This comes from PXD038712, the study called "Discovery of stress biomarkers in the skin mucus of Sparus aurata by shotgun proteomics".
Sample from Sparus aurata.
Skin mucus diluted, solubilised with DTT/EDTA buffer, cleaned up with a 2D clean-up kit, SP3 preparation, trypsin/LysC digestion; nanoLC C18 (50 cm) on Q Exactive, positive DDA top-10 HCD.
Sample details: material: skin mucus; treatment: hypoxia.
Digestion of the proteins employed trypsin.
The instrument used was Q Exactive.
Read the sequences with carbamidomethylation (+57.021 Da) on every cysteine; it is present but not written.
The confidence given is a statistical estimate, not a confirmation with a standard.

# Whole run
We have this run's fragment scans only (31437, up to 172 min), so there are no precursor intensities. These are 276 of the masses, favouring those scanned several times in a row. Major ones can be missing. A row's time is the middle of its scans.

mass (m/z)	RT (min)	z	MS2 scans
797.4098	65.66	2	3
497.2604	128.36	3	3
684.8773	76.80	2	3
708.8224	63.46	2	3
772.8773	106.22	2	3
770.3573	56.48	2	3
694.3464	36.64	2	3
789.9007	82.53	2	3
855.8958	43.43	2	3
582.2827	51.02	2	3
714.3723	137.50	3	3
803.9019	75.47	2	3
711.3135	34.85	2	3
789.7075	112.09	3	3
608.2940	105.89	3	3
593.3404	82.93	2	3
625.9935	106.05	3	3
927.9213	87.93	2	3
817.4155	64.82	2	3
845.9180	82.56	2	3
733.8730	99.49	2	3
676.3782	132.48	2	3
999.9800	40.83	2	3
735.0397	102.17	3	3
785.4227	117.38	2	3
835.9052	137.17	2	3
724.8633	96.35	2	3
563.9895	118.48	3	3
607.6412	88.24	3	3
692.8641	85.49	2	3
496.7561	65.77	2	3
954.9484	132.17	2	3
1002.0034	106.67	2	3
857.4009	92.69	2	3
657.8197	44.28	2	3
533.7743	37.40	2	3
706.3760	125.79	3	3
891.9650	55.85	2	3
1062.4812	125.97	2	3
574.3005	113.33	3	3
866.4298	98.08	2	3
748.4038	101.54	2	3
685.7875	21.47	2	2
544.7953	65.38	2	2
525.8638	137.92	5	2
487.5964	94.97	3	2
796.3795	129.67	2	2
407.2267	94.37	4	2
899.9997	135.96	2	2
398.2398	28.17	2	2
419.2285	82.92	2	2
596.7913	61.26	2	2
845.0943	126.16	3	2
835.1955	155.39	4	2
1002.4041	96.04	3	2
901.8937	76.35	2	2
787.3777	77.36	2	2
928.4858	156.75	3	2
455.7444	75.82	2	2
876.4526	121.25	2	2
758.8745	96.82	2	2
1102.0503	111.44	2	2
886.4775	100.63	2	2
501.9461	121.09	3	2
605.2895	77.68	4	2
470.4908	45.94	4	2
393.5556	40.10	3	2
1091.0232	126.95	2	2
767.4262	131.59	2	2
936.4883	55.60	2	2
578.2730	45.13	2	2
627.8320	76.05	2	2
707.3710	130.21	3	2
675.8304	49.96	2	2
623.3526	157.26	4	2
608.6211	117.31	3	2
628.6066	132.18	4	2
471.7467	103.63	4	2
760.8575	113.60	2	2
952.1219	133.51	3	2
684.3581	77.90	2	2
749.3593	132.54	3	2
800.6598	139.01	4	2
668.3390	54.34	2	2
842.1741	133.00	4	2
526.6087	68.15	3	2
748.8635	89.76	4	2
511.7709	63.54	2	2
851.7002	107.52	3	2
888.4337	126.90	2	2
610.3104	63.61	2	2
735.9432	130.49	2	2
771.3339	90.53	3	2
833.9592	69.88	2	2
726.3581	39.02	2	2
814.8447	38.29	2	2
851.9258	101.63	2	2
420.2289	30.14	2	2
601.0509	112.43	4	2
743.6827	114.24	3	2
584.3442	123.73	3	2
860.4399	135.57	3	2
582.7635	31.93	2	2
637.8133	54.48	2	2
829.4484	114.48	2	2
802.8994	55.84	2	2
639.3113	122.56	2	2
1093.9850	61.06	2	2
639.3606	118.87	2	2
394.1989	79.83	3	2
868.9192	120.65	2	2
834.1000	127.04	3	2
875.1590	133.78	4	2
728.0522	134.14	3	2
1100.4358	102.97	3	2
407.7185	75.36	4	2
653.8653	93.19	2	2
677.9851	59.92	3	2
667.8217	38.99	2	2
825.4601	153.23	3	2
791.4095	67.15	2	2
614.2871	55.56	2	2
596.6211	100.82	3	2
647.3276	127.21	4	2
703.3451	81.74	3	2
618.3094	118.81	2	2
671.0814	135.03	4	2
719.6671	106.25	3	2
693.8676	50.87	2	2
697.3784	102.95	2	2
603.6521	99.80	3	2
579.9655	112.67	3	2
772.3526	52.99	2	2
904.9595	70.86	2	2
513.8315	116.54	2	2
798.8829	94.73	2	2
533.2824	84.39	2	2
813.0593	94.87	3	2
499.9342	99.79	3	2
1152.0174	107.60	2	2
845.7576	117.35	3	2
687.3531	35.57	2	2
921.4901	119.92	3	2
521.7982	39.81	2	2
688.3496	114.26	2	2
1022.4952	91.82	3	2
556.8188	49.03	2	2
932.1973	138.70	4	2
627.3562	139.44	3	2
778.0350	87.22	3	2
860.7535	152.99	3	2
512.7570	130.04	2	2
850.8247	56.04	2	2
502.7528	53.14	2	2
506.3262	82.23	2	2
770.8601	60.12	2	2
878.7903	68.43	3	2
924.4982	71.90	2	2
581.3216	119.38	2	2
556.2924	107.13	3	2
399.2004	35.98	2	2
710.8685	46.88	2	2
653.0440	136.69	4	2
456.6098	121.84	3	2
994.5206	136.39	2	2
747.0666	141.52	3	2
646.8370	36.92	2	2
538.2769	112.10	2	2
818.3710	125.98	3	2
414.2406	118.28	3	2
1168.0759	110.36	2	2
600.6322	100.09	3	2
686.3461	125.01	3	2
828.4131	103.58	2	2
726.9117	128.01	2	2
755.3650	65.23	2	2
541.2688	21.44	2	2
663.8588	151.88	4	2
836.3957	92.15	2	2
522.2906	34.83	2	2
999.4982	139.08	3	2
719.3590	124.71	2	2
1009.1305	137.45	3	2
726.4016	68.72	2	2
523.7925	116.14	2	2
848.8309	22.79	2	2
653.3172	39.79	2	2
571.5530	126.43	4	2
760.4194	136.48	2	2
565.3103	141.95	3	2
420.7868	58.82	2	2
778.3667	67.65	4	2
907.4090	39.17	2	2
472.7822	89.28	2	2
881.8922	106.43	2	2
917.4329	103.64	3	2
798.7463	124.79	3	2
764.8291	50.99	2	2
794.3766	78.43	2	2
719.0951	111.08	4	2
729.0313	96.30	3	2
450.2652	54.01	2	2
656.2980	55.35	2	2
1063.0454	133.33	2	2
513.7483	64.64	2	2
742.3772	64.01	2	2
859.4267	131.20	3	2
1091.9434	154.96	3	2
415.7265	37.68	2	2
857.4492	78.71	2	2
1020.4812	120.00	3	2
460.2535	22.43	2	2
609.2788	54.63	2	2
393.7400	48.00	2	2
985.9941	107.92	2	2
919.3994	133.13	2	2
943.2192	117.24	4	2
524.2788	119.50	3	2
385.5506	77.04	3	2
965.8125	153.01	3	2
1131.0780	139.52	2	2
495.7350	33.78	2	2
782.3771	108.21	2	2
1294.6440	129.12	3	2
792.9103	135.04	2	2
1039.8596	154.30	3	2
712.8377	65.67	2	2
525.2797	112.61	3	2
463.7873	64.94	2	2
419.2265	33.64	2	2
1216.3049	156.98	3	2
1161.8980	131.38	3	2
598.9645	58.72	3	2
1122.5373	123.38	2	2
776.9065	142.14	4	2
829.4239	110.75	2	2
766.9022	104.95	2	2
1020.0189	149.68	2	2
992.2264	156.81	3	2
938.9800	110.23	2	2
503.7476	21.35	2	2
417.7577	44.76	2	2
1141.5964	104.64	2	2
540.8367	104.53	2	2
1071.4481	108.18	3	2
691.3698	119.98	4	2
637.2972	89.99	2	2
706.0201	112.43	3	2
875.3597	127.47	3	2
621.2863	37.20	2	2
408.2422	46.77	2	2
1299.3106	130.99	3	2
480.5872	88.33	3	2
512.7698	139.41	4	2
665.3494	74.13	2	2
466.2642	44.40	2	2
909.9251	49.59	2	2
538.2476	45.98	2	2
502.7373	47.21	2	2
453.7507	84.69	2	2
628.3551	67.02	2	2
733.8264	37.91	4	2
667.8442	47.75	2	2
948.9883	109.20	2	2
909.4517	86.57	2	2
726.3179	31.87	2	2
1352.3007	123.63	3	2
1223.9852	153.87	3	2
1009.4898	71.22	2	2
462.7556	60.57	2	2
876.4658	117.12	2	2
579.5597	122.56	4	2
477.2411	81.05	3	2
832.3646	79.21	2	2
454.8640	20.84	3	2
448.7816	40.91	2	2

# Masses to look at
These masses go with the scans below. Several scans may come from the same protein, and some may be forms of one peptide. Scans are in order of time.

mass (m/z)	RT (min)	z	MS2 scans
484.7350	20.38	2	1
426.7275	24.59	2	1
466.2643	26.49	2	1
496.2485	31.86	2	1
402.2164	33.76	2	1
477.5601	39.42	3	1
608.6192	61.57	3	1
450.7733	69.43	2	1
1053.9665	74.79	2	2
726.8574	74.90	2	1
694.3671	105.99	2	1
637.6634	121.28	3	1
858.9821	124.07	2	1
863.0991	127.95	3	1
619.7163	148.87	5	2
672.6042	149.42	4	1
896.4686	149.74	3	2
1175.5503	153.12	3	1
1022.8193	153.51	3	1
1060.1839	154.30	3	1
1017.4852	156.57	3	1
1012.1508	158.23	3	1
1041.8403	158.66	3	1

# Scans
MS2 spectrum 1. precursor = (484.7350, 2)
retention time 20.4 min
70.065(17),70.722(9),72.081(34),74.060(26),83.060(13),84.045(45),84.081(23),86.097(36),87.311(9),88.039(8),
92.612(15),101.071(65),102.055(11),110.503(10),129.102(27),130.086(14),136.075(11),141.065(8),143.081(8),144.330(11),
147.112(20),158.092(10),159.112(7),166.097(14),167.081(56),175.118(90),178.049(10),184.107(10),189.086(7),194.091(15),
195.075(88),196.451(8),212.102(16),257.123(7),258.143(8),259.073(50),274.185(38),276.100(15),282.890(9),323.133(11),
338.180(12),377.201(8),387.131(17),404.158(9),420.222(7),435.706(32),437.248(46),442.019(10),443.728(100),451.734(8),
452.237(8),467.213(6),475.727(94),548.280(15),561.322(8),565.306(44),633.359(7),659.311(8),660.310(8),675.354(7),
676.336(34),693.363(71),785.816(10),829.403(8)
Annotated peaks: y_1 +R at 175.118, y_2 +V at 274.185, y_3 +Y at 437.248, y_4 +Q at 565.306, y_5 +Q at 693.363, b_2 +QM[Oxidation] at 276.100, b_3 +Q at 404.158, y_1-NH3 at 158.092, y_3-NH3 at 420.222, y_4-NH3 at 548.280, y_5-NH3 at 676.336, b_2-CH4SO at 212.102, b_2-NH3 at 259.073, b_3-NH3 at 387.131, a_1 at 101.071, prec-H2O++ at 475.727, internal QQ at 257.123, imm(V) at 72.081, imm(Q-NH3) at 84.045, imm(Y) at 136.075
Peptide matches:
1. QM[Oxidation]QQYVR (0.99)

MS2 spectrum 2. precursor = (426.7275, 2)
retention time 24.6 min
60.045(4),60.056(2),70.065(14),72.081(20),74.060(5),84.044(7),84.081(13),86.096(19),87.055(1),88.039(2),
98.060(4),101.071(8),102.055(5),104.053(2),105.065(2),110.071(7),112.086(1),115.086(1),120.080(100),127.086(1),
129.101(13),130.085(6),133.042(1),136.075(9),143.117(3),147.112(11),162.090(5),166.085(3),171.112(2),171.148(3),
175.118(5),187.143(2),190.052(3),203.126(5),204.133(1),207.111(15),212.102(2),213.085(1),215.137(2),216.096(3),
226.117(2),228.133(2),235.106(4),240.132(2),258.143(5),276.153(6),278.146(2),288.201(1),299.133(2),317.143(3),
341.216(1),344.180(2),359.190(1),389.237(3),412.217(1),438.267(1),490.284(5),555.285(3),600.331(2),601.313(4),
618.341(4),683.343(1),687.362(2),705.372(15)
Annotated peaks: y_1 +K at 147.112, y_2 +E at 276.153, y_3 +L at 389.237, y_4 +T at 490.284, y_5 +Q at 618.341, y_6 +S at 705.372, b_2 +FS at 235.106, y_1-H2O at 129.101, y_1-NH3 at 130.085, y_2-H2O at 258.143, y_5-H2O at 600.331, y_5-NH3 at 601.313, y_6-H2O at 687.362, a_2 at 207.111, internal TL-CO at 187.143, internal TL at 215.137, internal SQ at 216.096, internal SQT-H2O at 299.133, internal SQT at 317.143, internal TLE at 344.180, imm(S) at 60.045, imm(T) at 74.060, imm(E-H2O) at 84.044, imm(K-NH3) at 84.081, imm(L/I) at 86.096, imm(Q) at 101.071, imm(E) at 102.055, imm(F) at 120.080
Peptide matches:
1. FSQTLEK (0.99)

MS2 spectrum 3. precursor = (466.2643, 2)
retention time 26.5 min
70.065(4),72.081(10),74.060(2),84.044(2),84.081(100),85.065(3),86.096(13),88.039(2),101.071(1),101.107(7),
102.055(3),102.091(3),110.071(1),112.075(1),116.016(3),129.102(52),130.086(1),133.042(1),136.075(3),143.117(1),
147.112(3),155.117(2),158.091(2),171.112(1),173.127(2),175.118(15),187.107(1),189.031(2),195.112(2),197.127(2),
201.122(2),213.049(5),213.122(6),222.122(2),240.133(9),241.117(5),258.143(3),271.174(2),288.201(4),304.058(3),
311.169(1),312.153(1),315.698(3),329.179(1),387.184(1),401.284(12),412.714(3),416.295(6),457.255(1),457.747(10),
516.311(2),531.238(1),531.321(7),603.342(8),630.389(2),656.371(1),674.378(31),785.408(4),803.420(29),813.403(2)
Annotated peaks: y_1 +R at 175.118, y_2 +L at 288.201, y_3 +L at 401.284, y_4 +D at 516.311, y_5 +S at 603.342, y_6 +A at 674.378, y_7 +E at 803.420, b_2 +KE at 258.143, b_3 +A at 329.179, b_5 +SD at 531.238, y_1-NH3 at 158.091, y_2-NH3 at 271.174, y_6-H2O at 656.371, y_7-H2O at 785.408, b_2-H2O at 240.133, b_2-NH3 at 241.117, b_3-H2O at 311.169, b_3-NH3 at 312.153, a_1 at 101.107, prec-H2O++ at 457.255, prec-NH3++ at 457.747, internal ASDL at 387.184, imm(E-H2O) at 84.044, imm(K-NH3) at 84.081, imm(L/I) at 86.096, imm(D) at 88.039, imm(E) at 102.055
Peptide matches:
1. KEASDLLR (0.99)

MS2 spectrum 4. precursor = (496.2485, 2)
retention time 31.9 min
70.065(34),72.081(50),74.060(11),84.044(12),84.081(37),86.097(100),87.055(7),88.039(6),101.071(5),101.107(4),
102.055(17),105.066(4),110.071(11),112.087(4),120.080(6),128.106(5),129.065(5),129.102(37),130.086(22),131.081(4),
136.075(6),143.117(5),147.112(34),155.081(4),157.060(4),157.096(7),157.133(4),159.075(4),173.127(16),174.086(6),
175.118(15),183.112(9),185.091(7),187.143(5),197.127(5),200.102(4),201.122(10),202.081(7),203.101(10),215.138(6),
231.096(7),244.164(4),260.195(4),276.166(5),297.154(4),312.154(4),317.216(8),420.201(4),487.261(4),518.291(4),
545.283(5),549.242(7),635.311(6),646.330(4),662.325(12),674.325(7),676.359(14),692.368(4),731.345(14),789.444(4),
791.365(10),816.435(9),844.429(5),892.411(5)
Annotated peaks: y_1 +R at 175.118, y_3 +NM at 420.201, y_4 +E at 549.242, y_5 +I at 662.325, y_6 +E at 791.365, y_7 +T at 892.411, b_2 +VT at 201.122, b_2-H2O at 183.112, b_3-H2O at 312.154, a_2 at 173.127, imm(V) at 72.081, imm(T) at 74.060, imm(E-H2O) at 84.044, imm(L/I) at 86.097, imm(N) at 87.055, imm(E) at 102.055, imm(R-NH3) at 112.087
Peptide matches:
1. VTEIENMR (0.99)

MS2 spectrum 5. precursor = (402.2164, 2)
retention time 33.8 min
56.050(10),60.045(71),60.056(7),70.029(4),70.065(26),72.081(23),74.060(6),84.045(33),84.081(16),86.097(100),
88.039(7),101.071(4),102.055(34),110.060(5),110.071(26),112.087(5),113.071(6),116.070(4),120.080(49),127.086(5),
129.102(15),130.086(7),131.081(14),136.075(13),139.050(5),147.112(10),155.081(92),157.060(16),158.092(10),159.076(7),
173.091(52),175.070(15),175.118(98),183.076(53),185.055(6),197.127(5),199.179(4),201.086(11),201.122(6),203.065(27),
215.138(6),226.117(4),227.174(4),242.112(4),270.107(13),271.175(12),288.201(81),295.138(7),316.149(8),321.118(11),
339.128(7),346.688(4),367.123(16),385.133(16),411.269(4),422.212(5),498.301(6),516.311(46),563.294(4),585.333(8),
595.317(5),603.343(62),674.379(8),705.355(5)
Relative to scan 3, the neutral mass is about 128.10 Da lighter. Recurring here: that scan's y_1, y_2, y_4, y_5 and y_6. Shifted by that mass: scan 3's b_3 to 201.086 (b_2 here).
Annotated peaks: y_1 +R at 175.118, y_2 +L at 288.201, y_4 +DL at 516.311, y_5 +S at 603.343, y_6 +A at 674.379, b_2 +EA at 201.086, y_1-NH3 at 158.092, y_2-NH3 at 271.175, y_4-H2O at 498.301, y_5-H2O at 585.333, b_2-H2O at 183.076, b_3-H2O at 270.107, b_4-H2O at 385.133, a_1 at 102.055, a_2 at 173.091, internal AS-CO at 131.081, internal AS at 159.076, internal SD-CO at 175.070, internal SD-H2O at 185.055, internal LL-CO at 199.179, internal SD at 203.065, internal LL at 227.174, internal SDL at 316.149, imm(S) at 60.045, imm(E-H2O) at 84.045, imm(L/I) at 86.097, imm(D) at 88.039, imm(R-NH3) at 112.087
Peptide matches:
1. EASDLLR (0.98)

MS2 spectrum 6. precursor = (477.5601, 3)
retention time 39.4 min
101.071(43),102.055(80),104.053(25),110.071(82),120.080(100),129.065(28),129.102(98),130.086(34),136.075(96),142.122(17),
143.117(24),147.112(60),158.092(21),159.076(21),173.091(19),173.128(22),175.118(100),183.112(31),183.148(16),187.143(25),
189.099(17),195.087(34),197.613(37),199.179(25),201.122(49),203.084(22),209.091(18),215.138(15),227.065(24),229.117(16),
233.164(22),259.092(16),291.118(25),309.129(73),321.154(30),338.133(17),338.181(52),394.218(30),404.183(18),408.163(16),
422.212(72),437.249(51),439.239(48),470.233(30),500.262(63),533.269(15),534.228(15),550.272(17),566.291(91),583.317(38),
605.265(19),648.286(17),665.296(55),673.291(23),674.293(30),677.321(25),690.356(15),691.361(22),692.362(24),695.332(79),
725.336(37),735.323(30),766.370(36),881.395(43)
Annotated peaks: y_1 +R at 175.118, y_2 +Y at 338.181, y_3 +V at 437.249, y_4 +E at 566.291, y_5 +E at 695.332, y_6 +A at 766.370, y_7 +D at 881.395, b_2 +HG at 195.087, b_3 +N at 309.129, b_4 +I at 422.212, b_5 +Q at 550.272, b_6 +D at 665.296, y_1-NH3 at 158.092, y_2-NH3 at 321.154, y_5-H2O at 677.321, b_3-H2O at 291.118, a_4 at 394.218, internal EV-CO at 201.122, internal EV at 229.117, internal EE at 259.092, imm(Q) at 101.071, imm(E) at 102.055, imm(H) at 110.071, imm(Y) at 136.075
Peptide matches:
1. HGNIQDAEEVYR (0.99)

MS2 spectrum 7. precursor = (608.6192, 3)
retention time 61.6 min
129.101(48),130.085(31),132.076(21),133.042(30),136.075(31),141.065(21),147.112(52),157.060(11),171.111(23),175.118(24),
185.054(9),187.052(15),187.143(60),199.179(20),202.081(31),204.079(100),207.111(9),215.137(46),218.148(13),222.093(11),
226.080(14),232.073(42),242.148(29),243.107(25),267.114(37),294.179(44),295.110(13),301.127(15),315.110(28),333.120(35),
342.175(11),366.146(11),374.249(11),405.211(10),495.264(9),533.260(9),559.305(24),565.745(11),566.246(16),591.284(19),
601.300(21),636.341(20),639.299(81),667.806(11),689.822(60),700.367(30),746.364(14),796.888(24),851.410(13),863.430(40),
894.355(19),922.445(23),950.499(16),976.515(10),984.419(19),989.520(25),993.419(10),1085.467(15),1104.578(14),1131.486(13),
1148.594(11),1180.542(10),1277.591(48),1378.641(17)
Annotated peaks: y_1 +K at 147.112, y_2 +F at 294.179, y_8++ at 533.260, y_9 +D at 1180.542, y_10 +P at 1277.591, y_10++ at 639.299, y_11 +T at 1378.641, y_11++ at 689.822, y_12++ +I at 746.364, y_13++ +T at 796.888, b_2 +CA at 232.073, b_3 +T at 333.120, y_1-H2O at 129.101, y_1-NH3 at 130.085, y_3-H2O at 405.211, b_3-H2O at 315.110, a_1 at 133.042, a_2 at 204.079, internal TI-CO at 187.143, internal TI at 215.137
Peptide matches:
1. CATITPDEERVEEFK (0.99)

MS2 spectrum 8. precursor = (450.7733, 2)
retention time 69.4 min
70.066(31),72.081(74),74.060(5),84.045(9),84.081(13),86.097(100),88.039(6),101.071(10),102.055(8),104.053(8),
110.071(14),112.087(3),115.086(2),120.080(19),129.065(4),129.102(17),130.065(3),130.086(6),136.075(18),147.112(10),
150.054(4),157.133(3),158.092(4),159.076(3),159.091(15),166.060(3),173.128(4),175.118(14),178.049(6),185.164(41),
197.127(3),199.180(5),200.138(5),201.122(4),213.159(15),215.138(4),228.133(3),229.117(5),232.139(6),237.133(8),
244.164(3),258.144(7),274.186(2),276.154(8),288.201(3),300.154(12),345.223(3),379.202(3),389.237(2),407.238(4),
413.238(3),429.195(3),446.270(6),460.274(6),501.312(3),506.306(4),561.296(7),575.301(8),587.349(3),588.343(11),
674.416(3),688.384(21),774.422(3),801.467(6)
Annotated peaks: y_1 +K at 147.112, y_2 +E at 276.154, y_3 +I at 389.237, y_4 +A at 460.274, y_5 +D at 575.301, y_6 +L at 688.384, y_7 +L at 801.467, b_2 +VL at 213.159, y_1-H2O at 129.102, y_1-NH3 at 130.086, y_2-H2O at 258.144, a_2 at 185.164, internal LD-CO at 201.122, internal LD at 229.117, internal LDA at 300.154, internal LLDA at 413.238, internal DAIE at 429.195, imm(V) at 72.081, imm(E-H2O) at 84.045, imm(K-NH3) at 84.081, imm(L/I) at 86.097, imm(D) at 88.039, imm(E) at 102.055
Peptide matches:
1. VLLDAIEK (0.99)

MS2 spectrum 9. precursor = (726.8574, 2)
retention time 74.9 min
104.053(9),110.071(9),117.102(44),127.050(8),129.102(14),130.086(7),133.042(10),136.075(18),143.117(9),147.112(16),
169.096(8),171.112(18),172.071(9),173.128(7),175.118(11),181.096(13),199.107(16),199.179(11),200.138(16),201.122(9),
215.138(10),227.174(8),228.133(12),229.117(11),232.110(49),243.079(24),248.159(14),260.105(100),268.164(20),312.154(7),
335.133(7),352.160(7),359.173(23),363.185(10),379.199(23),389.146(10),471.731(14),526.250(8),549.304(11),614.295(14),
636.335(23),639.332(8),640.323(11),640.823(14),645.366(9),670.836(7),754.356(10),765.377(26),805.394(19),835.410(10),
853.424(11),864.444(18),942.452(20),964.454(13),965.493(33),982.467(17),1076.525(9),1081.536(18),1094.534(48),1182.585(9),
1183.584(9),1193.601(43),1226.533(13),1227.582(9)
Annotated peaks: y_1 +K at 147.112, y_2 +T at 248.159, y_3 +M at 379.199, y_5 +GI at 549.304, y_6 +S at 636.335, y_7 +E at 765.377, y_8 +V at 864.444, y_9 +T at 965.493, y_10 +E at 1094.534, y_11 +V at 1193.601, b_2 +VC at 260.105, b_3 +V at 359.173, y_1-H2O at 129.102, y_1-NH3 at 130.086, y_10-H2O at 1076.525, a_2 at 232.110, internal GI-CO at 143.117, internal GI at 171.112, internal TV-CO at 173.128, internal TV at 201.122, internal VE at 229.117, internal CVE at 389.146, imm(M) at 104.053, imm(C(cam)) at 133.042
Peptide matches:
1. VCVETVESGIMTK (0.99)

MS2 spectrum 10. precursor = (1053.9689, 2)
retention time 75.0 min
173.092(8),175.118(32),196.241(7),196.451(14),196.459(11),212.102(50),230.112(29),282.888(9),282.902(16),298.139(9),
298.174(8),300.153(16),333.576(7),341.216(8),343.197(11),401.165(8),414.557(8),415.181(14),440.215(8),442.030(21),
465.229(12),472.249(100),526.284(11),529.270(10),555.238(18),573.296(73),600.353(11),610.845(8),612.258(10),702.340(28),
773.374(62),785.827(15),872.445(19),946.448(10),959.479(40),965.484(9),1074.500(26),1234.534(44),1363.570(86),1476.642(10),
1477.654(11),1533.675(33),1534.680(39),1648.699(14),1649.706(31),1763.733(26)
Annotated peaks: no assignments
Peptide matches: none found

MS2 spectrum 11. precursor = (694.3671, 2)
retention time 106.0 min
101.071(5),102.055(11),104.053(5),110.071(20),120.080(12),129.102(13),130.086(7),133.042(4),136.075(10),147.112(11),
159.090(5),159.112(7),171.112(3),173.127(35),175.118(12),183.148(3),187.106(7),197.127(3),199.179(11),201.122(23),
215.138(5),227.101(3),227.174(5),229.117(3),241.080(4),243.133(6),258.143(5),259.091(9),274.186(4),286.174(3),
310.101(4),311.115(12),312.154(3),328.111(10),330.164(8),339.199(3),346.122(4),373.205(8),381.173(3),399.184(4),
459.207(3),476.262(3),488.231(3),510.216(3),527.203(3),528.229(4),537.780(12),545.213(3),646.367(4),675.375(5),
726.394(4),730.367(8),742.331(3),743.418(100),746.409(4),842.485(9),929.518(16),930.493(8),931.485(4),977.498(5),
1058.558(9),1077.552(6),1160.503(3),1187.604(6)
Annotated peaks: y_1 +R at 175.118, y_2 +V at 274.186, y_4 +AM at 476.262, y_6 +GL at 646.367, y_7 +P at 743.418, y_8 +V at 842.485, y_9 +S at 929.518, y_10 +E at 1058.558, y_11 +E at 1187.604, b_2 +SL at 201.122, b_3 +E at 330.164, b_4 +E at 459.207, y_7-NH3 at 726.394, b_3-H2O at 312.154, b_5-H2O at 528.229, a_2 at 173.127, internal SV-CO at 159.112, internal GL at 171.112, internal SV at 187.106, internal VP at 197.127, internal LE-CO at 215.138, internal EE-H2O at 241.080, internal LE at 243.133, internal EE at 259.091, internal EES-H2O at 328.111, internal PGLA at 339.199, internal EES at 346.122, imm(E) at 102.055, imm(M) at 104.053
Peptide matches:
1. SLEESVPGLAMVR (0.99)

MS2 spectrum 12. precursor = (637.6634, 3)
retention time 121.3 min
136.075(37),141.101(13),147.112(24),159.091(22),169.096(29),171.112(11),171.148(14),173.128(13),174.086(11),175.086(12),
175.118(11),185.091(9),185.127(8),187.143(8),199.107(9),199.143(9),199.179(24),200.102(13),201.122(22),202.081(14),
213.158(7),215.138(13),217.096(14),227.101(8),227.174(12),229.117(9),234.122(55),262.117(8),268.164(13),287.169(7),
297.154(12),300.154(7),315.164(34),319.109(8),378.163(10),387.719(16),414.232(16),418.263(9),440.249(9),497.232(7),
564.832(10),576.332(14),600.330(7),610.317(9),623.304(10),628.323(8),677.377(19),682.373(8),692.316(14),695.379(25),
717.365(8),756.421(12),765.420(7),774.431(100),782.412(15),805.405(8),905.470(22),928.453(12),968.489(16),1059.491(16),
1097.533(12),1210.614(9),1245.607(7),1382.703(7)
Annotated peaks: y_1 +K at 147.112, y_6 at 695.379, y_7 +S at 782.412, y_8 +W at 968.489, y_9 +E at 1097.533, y_10 +L at 1210.614, y_12 +TA at 1382.703, b_2 +NF at 262.117, a_2 at 234.122, internal PAV at 268.164, internal PAVTA at 440.249, imm(W) at 159.091
Peptide matches:
1. NFPAVTALEWSPSHNLK (0.99)

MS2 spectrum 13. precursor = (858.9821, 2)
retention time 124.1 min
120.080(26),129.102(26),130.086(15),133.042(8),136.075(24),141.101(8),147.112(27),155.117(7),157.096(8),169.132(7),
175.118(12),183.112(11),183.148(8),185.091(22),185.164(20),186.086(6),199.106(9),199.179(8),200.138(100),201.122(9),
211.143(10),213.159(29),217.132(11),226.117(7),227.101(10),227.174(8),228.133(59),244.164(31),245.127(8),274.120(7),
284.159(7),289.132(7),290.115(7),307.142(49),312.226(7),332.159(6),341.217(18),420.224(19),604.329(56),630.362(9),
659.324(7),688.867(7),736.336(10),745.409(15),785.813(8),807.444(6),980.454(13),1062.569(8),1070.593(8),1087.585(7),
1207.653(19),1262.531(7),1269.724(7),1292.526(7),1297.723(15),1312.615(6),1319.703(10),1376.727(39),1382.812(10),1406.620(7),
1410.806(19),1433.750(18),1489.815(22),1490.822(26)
Annotated peaks: y_1 +K at 147.112, y_2 +C at 307.142, y_3 +L at 420.224, y_5 +PI at 630.362, y_8 +FRE at 1062.569, y_11 +GTV at 1319.703, y_12 +G at 1376.727, y_12++ at 688.867, y_13 +L at 1489.815, y_13++ at 745.409, b_2 +NI at 228.133, b_3 +L at 341.217, b_10 at 1087.585, b_12 +PI at 1297.723, b_13 +L at 1410.806, y_1-H2O at 129.102, y_1-NH3 at 130.086, y_2-H2O at 289.132, y_2-NH3 at 290.115, a_2 at 200.138, a_12 at 1269.724, a_13 at 1382.812, internal TV-H2O at 183.112, internal PI-CO at 183.148, internal EP-CO at 199.106, internal IL-CO at 199.179, internal TV at 201.122, internal PI at 211.143, internal EP at 227.101, internal IL at 227.174, internal LC at 274.120, imm(F) at 120.080, imm(C(cam)) at 133.042, y_13 M+1 at 1490.822
Peptide matches:
1. NILGGTVFREPILCK (0.45)
2. NILGGTVFREPIICK (0.45)
Mass alone cannot separate the I and L versions.

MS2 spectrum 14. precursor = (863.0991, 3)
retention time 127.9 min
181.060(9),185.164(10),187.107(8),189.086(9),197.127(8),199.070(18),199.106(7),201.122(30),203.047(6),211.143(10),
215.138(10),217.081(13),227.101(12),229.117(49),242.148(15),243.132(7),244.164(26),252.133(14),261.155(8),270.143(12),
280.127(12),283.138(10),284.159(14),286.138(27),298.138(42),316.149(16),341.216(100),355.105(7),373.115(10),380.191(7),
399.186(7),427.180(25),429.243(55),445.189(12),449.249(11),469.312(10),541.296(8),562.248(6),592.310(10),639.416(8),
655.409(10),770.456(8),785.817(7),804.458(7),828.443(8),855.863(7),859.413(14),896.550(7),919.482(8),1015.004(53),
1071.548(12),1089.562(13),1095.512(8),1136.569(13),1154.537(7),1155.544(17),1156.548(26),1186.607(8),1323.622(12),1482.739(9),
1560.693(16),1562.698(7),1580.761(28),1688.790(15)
Annotated peaks: no assignments
Peptide matches: no peptide assigned

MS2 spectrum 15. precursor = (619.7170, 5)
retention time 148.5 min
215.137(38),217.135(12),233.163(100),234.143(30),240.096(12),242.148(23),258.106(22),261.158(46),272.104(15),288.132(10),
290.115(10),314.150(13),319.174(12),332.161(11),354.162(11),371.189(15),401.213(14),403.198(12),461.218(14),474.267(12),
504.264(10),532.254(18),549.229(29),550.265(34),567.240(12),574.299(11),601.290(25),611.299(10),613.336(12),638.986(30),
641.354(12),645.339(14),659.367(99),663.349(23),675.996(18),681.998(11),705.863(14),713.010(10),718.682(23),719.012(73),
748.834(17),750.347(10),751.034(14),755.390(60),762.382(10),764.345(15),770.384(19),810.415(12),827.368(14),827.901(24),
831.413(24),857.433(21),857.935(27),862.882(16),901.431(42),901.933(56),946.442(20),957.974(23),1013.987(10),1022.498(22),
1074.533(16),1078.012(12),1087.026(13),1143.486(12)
Annotated peaks: y_2 +SK at 234.143, y_6 at 659.367, y_8 +GD at 831.413, y_9 +D at 946.442, y_10 +K at 1074.533, y_13++ +HAK at 705.863, y_14++ +E at 770.384, y_15++ +D at 827.901, y_16++ +F at 901.431, y_16+++ at 601.290, y_17++ +I at 957.974, y_17+++ at 638.986, y_18++ +E at 1022.498, y_18+++ at 681.998, y_20+++ +LQ at 762.382, b_2 +LF at 261.158, b_5 +ASM at 550.265, b_6 +I at 663.349, b_7 +F at 810.415, y_6-H2O at 641.354, y_18-NH3++ at 1013.987, y_19-NH3++ at 1078.012, b_4-H2O at 401.213, b_5-H2O at 532.254, b_6-H2O at 645.339, a_2 at 233.163, internal TL at 215.137, internal QE-H2O at 240.096, internal LQ at 242.148, internal QE at 258.106, internal ASM-H2O at 272.104, internal ASM at 290.115, internal SMI-H2O at 314.150, internal SMI at 332.161, internal LQE at 371.189, internal ASMI at 403.198, y_16++ M+1 at 901.933
Peptide matches:
1. LFASMIFLQEIFDEHAKKDGDPNTLSK (0.99)

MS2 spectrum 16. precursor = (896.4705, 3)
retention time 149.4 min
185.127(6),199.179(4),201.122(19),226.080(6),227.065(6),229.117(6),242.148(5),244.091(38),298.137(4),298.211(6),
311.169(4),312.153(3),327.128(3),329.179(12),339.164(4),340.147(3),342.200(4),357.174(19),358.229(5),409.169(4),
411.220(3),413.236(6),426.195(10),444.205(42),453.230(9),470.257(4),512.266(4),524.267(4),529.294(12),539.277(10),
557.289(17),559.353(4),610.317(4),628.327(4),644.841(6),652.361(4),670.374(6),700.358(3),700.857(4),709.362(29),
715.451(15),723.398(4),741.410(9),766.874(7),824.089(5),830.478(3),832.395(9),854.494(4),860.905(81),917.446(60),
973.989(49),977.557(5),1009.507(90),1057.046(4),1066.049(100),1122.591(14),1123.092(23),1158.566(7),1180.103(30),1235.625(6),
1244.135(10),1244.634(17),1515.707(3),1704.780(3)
Annotated peaks: y_5 at 559.353, y_6 +R at 715.451, y_6++ at 358.229, y_7 +D at 830.478, y_11++ at 644.841, y_12++ +E at 709.362, y_13++ +D at 766.874, y_14++ +M at 832.395, y_15++ +G at 860.905, y_16++ +L at 917.446, y_17++ +I at 973.989, y_18++ +A at 1009.507, y_19++ +I at 1066.049, y_20++ +I at 1122.591, y_21++ +D at 1180.103, y_22++ +Q at 1244.135, b_2 +SL at 201.122, b_3 +Q at 329.179, b_4 +D at 444.205, b_5 +I at 557.289, b_6 +I at 670.374, b_7 +A at 741.410, b_8 +I at 854.494, y_10-NH3 at 1158.566, y_12-H2O++ at 700.358, y_13-NH3 at 1515.707, y_19-H2O++ at 1057.046, y_22-NH3++ at 1235.625, b_3-H2O at 311.169, b_3-NH3 at 312.153, b_4-H2O at 426.195, b_5-H2O at 539.277, b_6-H2O at 652.361, b_7-H2O at 723.398, a_5 at 529.294, internal IA at 185.127, internal DI at 229.117, internal LQ at 242.148, internal QD at 244.091, internal IIA at 298.211, internal DII at 342.200, internal LQD at 357.174, internal DIIA at 413.236, internal LQDI at 470.257, y_12-H2O++ M+1 at 700.857, y_20++ M+1 at 1123.092, y_22++ M+1 at 1244.634
Peptide matches:
1. SLQDIIAILGMDELSEEDRLTVAR (0.99)

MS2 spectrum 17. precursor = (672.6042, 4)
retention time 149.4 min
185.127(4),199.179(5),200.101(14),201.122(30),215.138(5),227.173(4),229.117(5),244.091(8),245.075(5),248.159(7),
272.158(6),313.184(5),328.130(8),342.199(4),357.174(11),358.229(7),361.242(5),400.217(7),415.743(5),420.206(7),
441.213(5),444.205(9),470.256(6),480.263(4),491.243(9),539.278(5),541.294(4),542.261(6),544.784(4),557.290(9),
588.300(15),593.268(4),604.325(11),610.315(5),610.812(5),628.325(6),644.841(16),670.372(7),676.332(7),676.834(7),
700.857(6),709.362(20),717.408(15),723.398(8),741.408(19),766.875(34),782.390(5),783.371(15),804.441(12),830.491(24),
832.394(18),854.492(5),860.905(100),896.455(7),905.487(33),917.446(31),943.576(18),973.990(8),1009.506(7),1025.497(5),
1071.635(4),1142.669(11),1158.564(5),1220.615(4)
Same neutral mass as scan 16, in a different charge state and at about the same time. Recurring here: scan 16's y_11++, y_12++, y_13++, y_14++, y_15++, y_16++, y_17++ and y_18++.
Annotated peaks: y_6++ at 358.229, y_7++ +D at 415.743, y_8++ +E at 480.263, y_9++ +E at 544.784, y_10++ +S at 588.300, y_11++ +L at 644.841, y_12++ +E at 709.362, y_13++ +D at 766.875, y_14++ +M at 832.394, y_15++ +G at 860.905, y_16++ +L at 917.446, y_17++ +I at 973.990, y_18++ +A at 1009.506, b_2 +SL at 201.122, b_4 +QD at 444.205, b_5 +I at 557.290, b_6 +I at 670.372, b_7 +A at 741.408, b_8 +I at 854.492, y_10-NH3 at 1158.564, b_5-H2O at 539.278, b_7-H2O at 723.398, internal IA at 185.127, internal II-CO at 199.179, internal LT at 215.138, internal II at 227.173, internal DI at 229.117, internal QD at 244.091, internal DE at 245.075, internal TVA at 272.158, internal DII at 342.199, internal LQD at 357.174, internal LQDI at 470.256
Peptide matches:
1. SLQDIIAILGMDELSEEDRLTVAR (0.99)

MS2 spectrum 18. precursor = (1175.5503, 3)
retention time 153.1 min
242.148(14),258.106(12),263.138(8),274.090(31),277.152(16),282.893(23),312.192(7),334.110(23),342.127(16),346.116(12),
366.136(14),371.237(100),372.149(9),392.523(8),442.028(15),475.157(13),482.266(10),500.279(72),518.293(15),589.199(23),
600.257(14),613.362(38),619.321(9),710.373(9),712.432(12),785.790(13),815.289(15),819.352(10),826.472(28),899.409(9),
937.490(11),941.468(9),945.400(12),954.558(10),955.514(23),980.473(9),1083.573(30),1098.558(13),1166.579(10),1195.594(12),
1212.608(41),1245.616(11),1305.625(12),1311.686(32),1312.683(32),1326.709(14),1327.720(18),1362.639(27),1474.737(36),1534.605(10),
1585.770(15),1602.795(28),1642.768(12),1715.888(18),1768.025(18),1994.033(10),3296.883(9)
Annotated peaks: y_3 +PVR at 371.237, y_4 +E at 500.279, y_5 +L at 613.362, y_6 +V at 712.432, y_7 +N at 826.472, y_8 +E at 955.514, y_9 +Q at 1083.573, y_10 +E at 1212.608, y_11 +V at 1311.686, y_12 +Y at 1474.737, y_13 +Q at 1602.795, y_14 +L at 1715.888, b_3 +GCQ at 346.116, b_4 +E at 475.157, b_5 +N at 589.199, b_7 +PE at 815.289, y_4-H2O at 482.266, y_10-NH3 at 1195.594, y_13-NH3 at 1585.770, internal LQ at 242.148, internal QE at 258.106, internal VY at 263.138, internal YL at 277.152, internal PED at 342.127, internal QEN at 372.149, internal YLLQ at 518.293, y_11 M+1 at 1312.683
Peptide matches:
1. GCQENPEDFNGWVYLLQYVEQENVLEPVR (0.99)

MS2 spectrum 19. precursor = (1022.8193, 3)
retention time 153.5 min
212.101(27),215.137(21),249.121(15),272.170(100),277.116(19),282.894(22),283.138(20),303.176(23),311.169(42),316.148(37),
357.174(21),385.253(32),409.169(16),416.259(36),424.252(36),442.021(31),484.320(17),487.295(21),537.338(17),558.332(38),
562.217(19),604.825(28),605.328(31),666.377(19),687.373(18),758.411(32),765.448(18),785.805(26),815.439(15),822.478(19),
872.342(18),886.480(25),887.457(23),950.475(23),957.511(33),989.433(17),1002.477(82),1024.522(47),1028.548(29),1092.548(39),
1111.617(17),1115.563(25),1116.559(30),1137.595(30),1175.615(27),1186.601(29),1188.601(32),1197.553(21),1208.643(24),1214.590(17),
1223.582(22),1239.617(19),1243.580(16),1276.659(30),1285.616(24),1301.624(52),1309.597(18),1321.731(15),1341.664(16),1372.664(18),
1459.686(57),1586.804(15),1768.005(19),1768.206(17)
Annotated peaks: y_2 +PR at 272.170, y_3 +L at 385.253, y_4 +V at 484.320, y_8 at 950.475, y_10 +AA at 1092.548, y_11 +F at 1239.617, y_14 +FVT at 1586.804, b_3 +SLD at 316.148, b_5 +MD at 562.217, y_7-CH4SO at 815.439, y_8-CH4SO at 886.480, y_9-CH4SO at 957.511, y_10-CH4SO at 1028.548, y_11-CH4SO at 1175.615, y_12-CH4SO at 1276.659, y_24-H2O++ at 1301.624, b_9-NH3 at 872.342
Peptide matches:
1. SLDMDGNGVVSFEEFVTFAAAM[Oxidation]TM[Oxidation]VLPR (0.90)

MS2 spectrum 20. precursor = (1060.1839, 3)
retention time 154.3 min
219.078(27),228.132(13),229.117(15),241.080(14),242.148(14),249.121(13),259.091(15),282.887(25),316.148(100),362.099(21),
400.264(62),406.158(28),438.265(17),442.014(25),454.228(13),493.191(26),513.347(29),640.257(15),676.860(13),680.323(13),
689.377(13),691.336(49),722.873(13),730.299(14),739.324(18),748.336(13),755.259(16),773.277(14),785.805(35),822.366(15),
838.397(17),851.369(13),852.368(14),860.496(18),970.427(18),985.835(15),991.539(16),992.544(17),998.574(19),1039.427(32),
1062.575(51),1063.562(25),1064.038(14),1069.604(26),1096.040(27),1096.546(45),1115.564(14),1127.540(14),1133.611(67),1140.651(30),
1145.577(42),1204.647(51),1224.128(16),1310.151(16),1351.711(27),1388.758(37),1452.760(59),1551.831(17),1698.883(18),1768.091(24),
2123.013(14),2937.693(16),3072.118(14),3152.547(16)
Compared with scan 19, the neutral mass is about 112.09 Da heavier. The peaks in common include scan 19's b_3. Moved by the same mass: that scan's y_8 to 1062.575 (y_9 here), y_10 to 1204.647 (y_11 here), y_11 to 1351.711 (y_12 here), y_14 to 1698.883 (y_15 here).
Annotated peaks: y_3 +PRK at 400.264, y_4 +L at 513.347, y_7 +TM[Oxidation]V at 860.496, y_8 +M at 991.539, y_9 +A at 1062.575, y_10 +A at 1133.611, y_11 +A at 1204.647, y_12 +F at 1351.711, y_13 +T at 1452.760, y_14 +V at 1551.831, y_15 +F at 1698.883, y_19++ at 1096.040, y_20++ +V at 1145.577, b_3 +SLD at 316.148, y_9-CH4SO at 998.574, y_10-CH4SO at 1069.604, y_11-CH4SO at 1140.651, y_13-CH4SO at 1388.758, y_19-CH4SO++ at 1064.038, b_8-NH3 at 773.277, b_10-H2O at 970.427, internal DMD at 362.099, internal FEE at 406.158, internal SFEE at 493.191, y_8 M+1 at 992.544, y_19++ M+1 at 1096.546
Peptide matches:
1. SLDMDGNGVVSFEEFVTFAAAMTM[Oxidation]VLPRK (0.98)

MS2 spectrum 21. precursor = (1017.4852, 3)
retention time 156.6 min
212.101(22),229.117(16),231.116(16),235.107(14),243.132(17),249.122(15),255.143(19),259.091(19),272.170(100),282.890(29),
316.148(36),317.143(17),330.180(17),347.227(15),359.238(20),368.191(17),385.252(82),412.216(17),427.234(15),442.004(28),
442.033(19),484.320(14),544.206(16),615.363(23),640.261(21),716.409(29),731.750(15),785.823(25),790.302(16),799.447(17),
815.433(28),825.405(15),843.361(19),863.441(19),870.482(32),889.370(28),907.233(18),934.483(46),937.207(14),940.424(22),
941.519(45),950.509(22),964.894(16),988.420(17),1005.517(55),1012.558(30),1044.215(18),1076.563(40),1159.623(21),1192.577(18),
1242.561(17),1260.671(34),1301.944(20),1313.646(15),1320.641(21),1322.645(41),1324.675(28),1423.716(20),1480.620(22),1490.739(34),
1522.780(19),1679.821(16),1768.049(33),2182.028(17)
Against scan 19, this peptide measures about 16.00 Da lighter. Shared peaks include scan 19's b_3, y_2, y_3 and y_4. Moved by the same mass: scan 19's y_8 to 934.483, y_10 to 1076.563.
Annotated peaks: y_2 +PR at 272.170, y_3 +L at 385.252, y_4 +V at 484.320, y_5 +M at 615.363, y_6 +T at 716.409, y_7 +M[Oxidation] at 863.441, y_8 +A at 934.483, y_9 +A at 1005.517, y_10 +A at 1076.563, y_12 +TF at 1324.675, y_13 +V at 1423.716, b_3 +SLD at 316.148, b_8 at 790.302, b_9 +V at 889.370, b_10 +V at 988.420, b_14 at 1480.620, y_2-NH3 at 255.143, y_7-CH4SO at 799.447, y_8-CH4SO at 870.482, y_9-CH4SO at 941.519, y_10-CH4SO at 1012.558, y_11-CH4SO at 1159.623, y_12-CH4SO at 1260.671, b_5-H2O at 544.206
Peptide matches:
1. SLDMDGNGVVSFEEFVTFAAAM[Oxidation]TMVLPR (0.99)

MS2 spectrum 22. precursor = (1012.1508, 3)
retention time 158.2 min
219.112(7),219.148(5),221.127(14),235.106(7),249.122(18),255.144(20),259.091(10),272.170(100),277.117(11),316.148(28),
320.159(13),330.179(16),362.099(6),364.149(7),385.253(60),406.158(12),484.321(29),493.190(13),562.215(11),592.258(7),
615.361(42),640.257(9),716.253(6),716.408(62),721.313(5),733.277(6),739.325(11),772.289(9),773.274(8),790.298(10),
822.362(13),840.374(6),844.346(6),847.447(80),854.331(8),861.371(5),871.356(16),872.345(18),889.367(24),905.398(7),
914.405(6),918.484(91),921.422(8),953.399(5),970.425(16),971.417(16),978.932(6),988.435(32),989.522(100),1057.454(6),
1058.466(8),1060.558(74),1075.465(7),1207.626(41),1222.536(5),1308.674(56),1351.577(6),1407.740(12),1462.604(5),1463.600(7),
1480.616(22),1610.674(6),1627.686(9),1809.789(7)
Against scan 21, the neutral mass is about 16.00 Da lighter. The peaks in common include scan 21's b_9, b_10, b_14, y_2, y_3, y_4, y_5 and y_6. Moved by the same mass: scan 21's y_7 to 847.447, y_8 to 918.484, y_9 to 989.522, y_10 to 1060.558, y_12 to 1308.674.
Annotated peaks: y_2 +PR at 272.170, y_3 +L at 385.253, y_4 +V at 484.321, y_5 +M at 615.361, y_6 +T at 716.408, y_7 +M at 847.447, y_8 +A at 918.484, y_9 +A at 989.522, y_10 +A at 1060.558, y_11 +F at 1207.626, y_12 +T at 1308.674, y_13 +V at 1407.740, b_3 +SLD at 316.148, b_5 +MD at 562.215, b_7 +GN at 733.277, b_8 +G at 790.298, b_9 +V at 889.367, b_10 +V at 988.435, b_11 +S at 1075.465, b_12 +F at 1222.536, b_13 +E at 1351.577, b_14 +E at 1480.616, b_15 +F at 1627.686, y_2-NH3 at 255.144, b_7-NH3 at 716.253, b_8-H2O at 772.289, b_8-NH3 at 773.274, b_9-H2O at 871.356, b_9-NH3 at 872.345, b_10-H2O at 970.425, b_10-NH3 at 971.417, b_11-H2O at 1057.454, b_14-H2O at 1462.604, b_14-NH3 at 1463.600, b_17-H2O at 1809.789, a_9 at 861.371, internal FA at 219.112, internal TF-CO at 221.127, internal SF at 235.106, internal TF at 249.122, internal EE at 259.091, internal FE at 277.117, internal TFA at 320.159, internal DMD at 362.099, internal SFE at 364.149, internal FEE at 406.158, internal SFEE at 493.190, b_11-H2O M+1 at 1058.466
Peptide matches:
1. SLDMDGNGVVSFEEFVTFAAAMTMVLPR (0.99)

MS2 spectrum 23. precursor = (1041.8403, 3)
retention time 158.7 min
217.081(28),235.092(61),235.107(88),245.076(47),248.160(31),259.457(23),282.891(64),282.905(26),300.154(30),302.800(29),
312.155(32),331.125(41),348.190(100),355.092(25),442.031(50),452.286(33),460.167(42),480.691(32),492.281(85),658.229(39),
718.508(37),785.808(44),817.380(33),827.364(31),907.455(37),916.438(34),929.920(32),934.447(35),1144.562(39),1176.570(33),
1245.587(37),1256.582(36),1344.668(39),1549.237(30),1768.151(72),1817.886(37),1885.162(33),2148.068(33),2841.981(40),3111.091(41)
Annotated peaks: no assignments
Peptide matches: no reliable match

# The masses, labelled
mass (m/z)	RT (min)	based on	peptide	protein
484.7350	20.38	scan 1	QM[Oxidation]QQYVR	TES
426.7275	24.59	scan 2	FSQTLEK	a variant or close relative of IDH2
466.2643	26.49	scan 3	KEASDLLR	EF-hand domain-containing protein (A0A671W847)
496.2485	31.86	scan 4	VTEIENMR	PRPF39
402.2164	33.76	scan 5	EASDLLR	EF-hand domain-containing protein (A0A671W847)
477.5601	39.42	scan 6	HGNIQDAEEVYR	PRPF39
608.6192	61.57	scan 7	CATITPDEERVEEFK	a variant or close relative of IDH2
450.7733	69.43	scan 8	VLLDAIEK	PRPF39
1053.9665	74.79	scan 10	unlabelled	-
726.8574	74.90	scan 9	VCVETVESGIMTK	IDH2
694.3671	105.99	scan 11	SLEESVPGLAMVR	PRPF39
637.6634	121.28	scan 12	NFPAVTALEWSPSHNLK	WDR11
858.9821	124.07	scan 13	NILGGTVFREPILCK (I or L uncertain)	IDH2
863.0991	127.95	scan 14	unlabelled	-
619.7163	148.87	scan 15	LFASMIFLQEIFDEHAKKDGDPNTLSK	EF-hand domain-containing protein (A0A671W847)
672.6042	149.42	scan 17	SLQDIIAILGMDELSEEDRLTVAR	ATP5F1B
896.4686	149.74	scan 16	SLQDIIAILGMDELSEEDRLTVAR	ATP5F1B
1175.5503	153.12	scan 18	GCQENPEDFNGWVYLLQYVEQENVLEPVR	PRPF39
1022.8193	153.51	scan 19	SLDMDGNGVVSFEEFVTFAAAM[Oxidation]TM[Oxidation]VLPR	EF-hand domain-containing protein (A0A671W847)
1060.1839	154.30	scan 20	SLDMDGNGVVSFEEFVTFAAAMTM[Oxidation]VLPRK	EF-hand domain-containing protein (A0A671W847)
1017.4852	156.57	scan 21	SLDMDGNGVVSFEEFVTFAAAM[Oxidation]TMVLPR	EF-hand domain-containing protein (A0A671W847)
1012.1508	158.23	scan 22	SLDMDGNGVVSFEEFVTFAAAMTMVLPR	EF-hand domain-containing protein (A0A671W847)
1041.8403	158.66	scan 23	unlabelled	-

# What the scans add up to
- Scans 2, 7, 9 and 13: 4 peptides of Isocitrate dehydrogenase [NADP] (IDH2, A0A671XGY4) or of its close relatives.
- Scans 3, 5, 15, 19, 20, 21 and 22: 5 peptides of EF-hand domain-containing protein (A0A671W847). These scans cover residues 4-38 and 56-84 of its 88 residues.
- Scans 4, 6, 8, 11 and 18: 5 peptides of Pre-mRNA-processing factor 39 (PRPF39, A0A671YNW2). These scans cover residues 196-224, 251-262, 417-424, 560-572 and 629-636 of its 795 residues.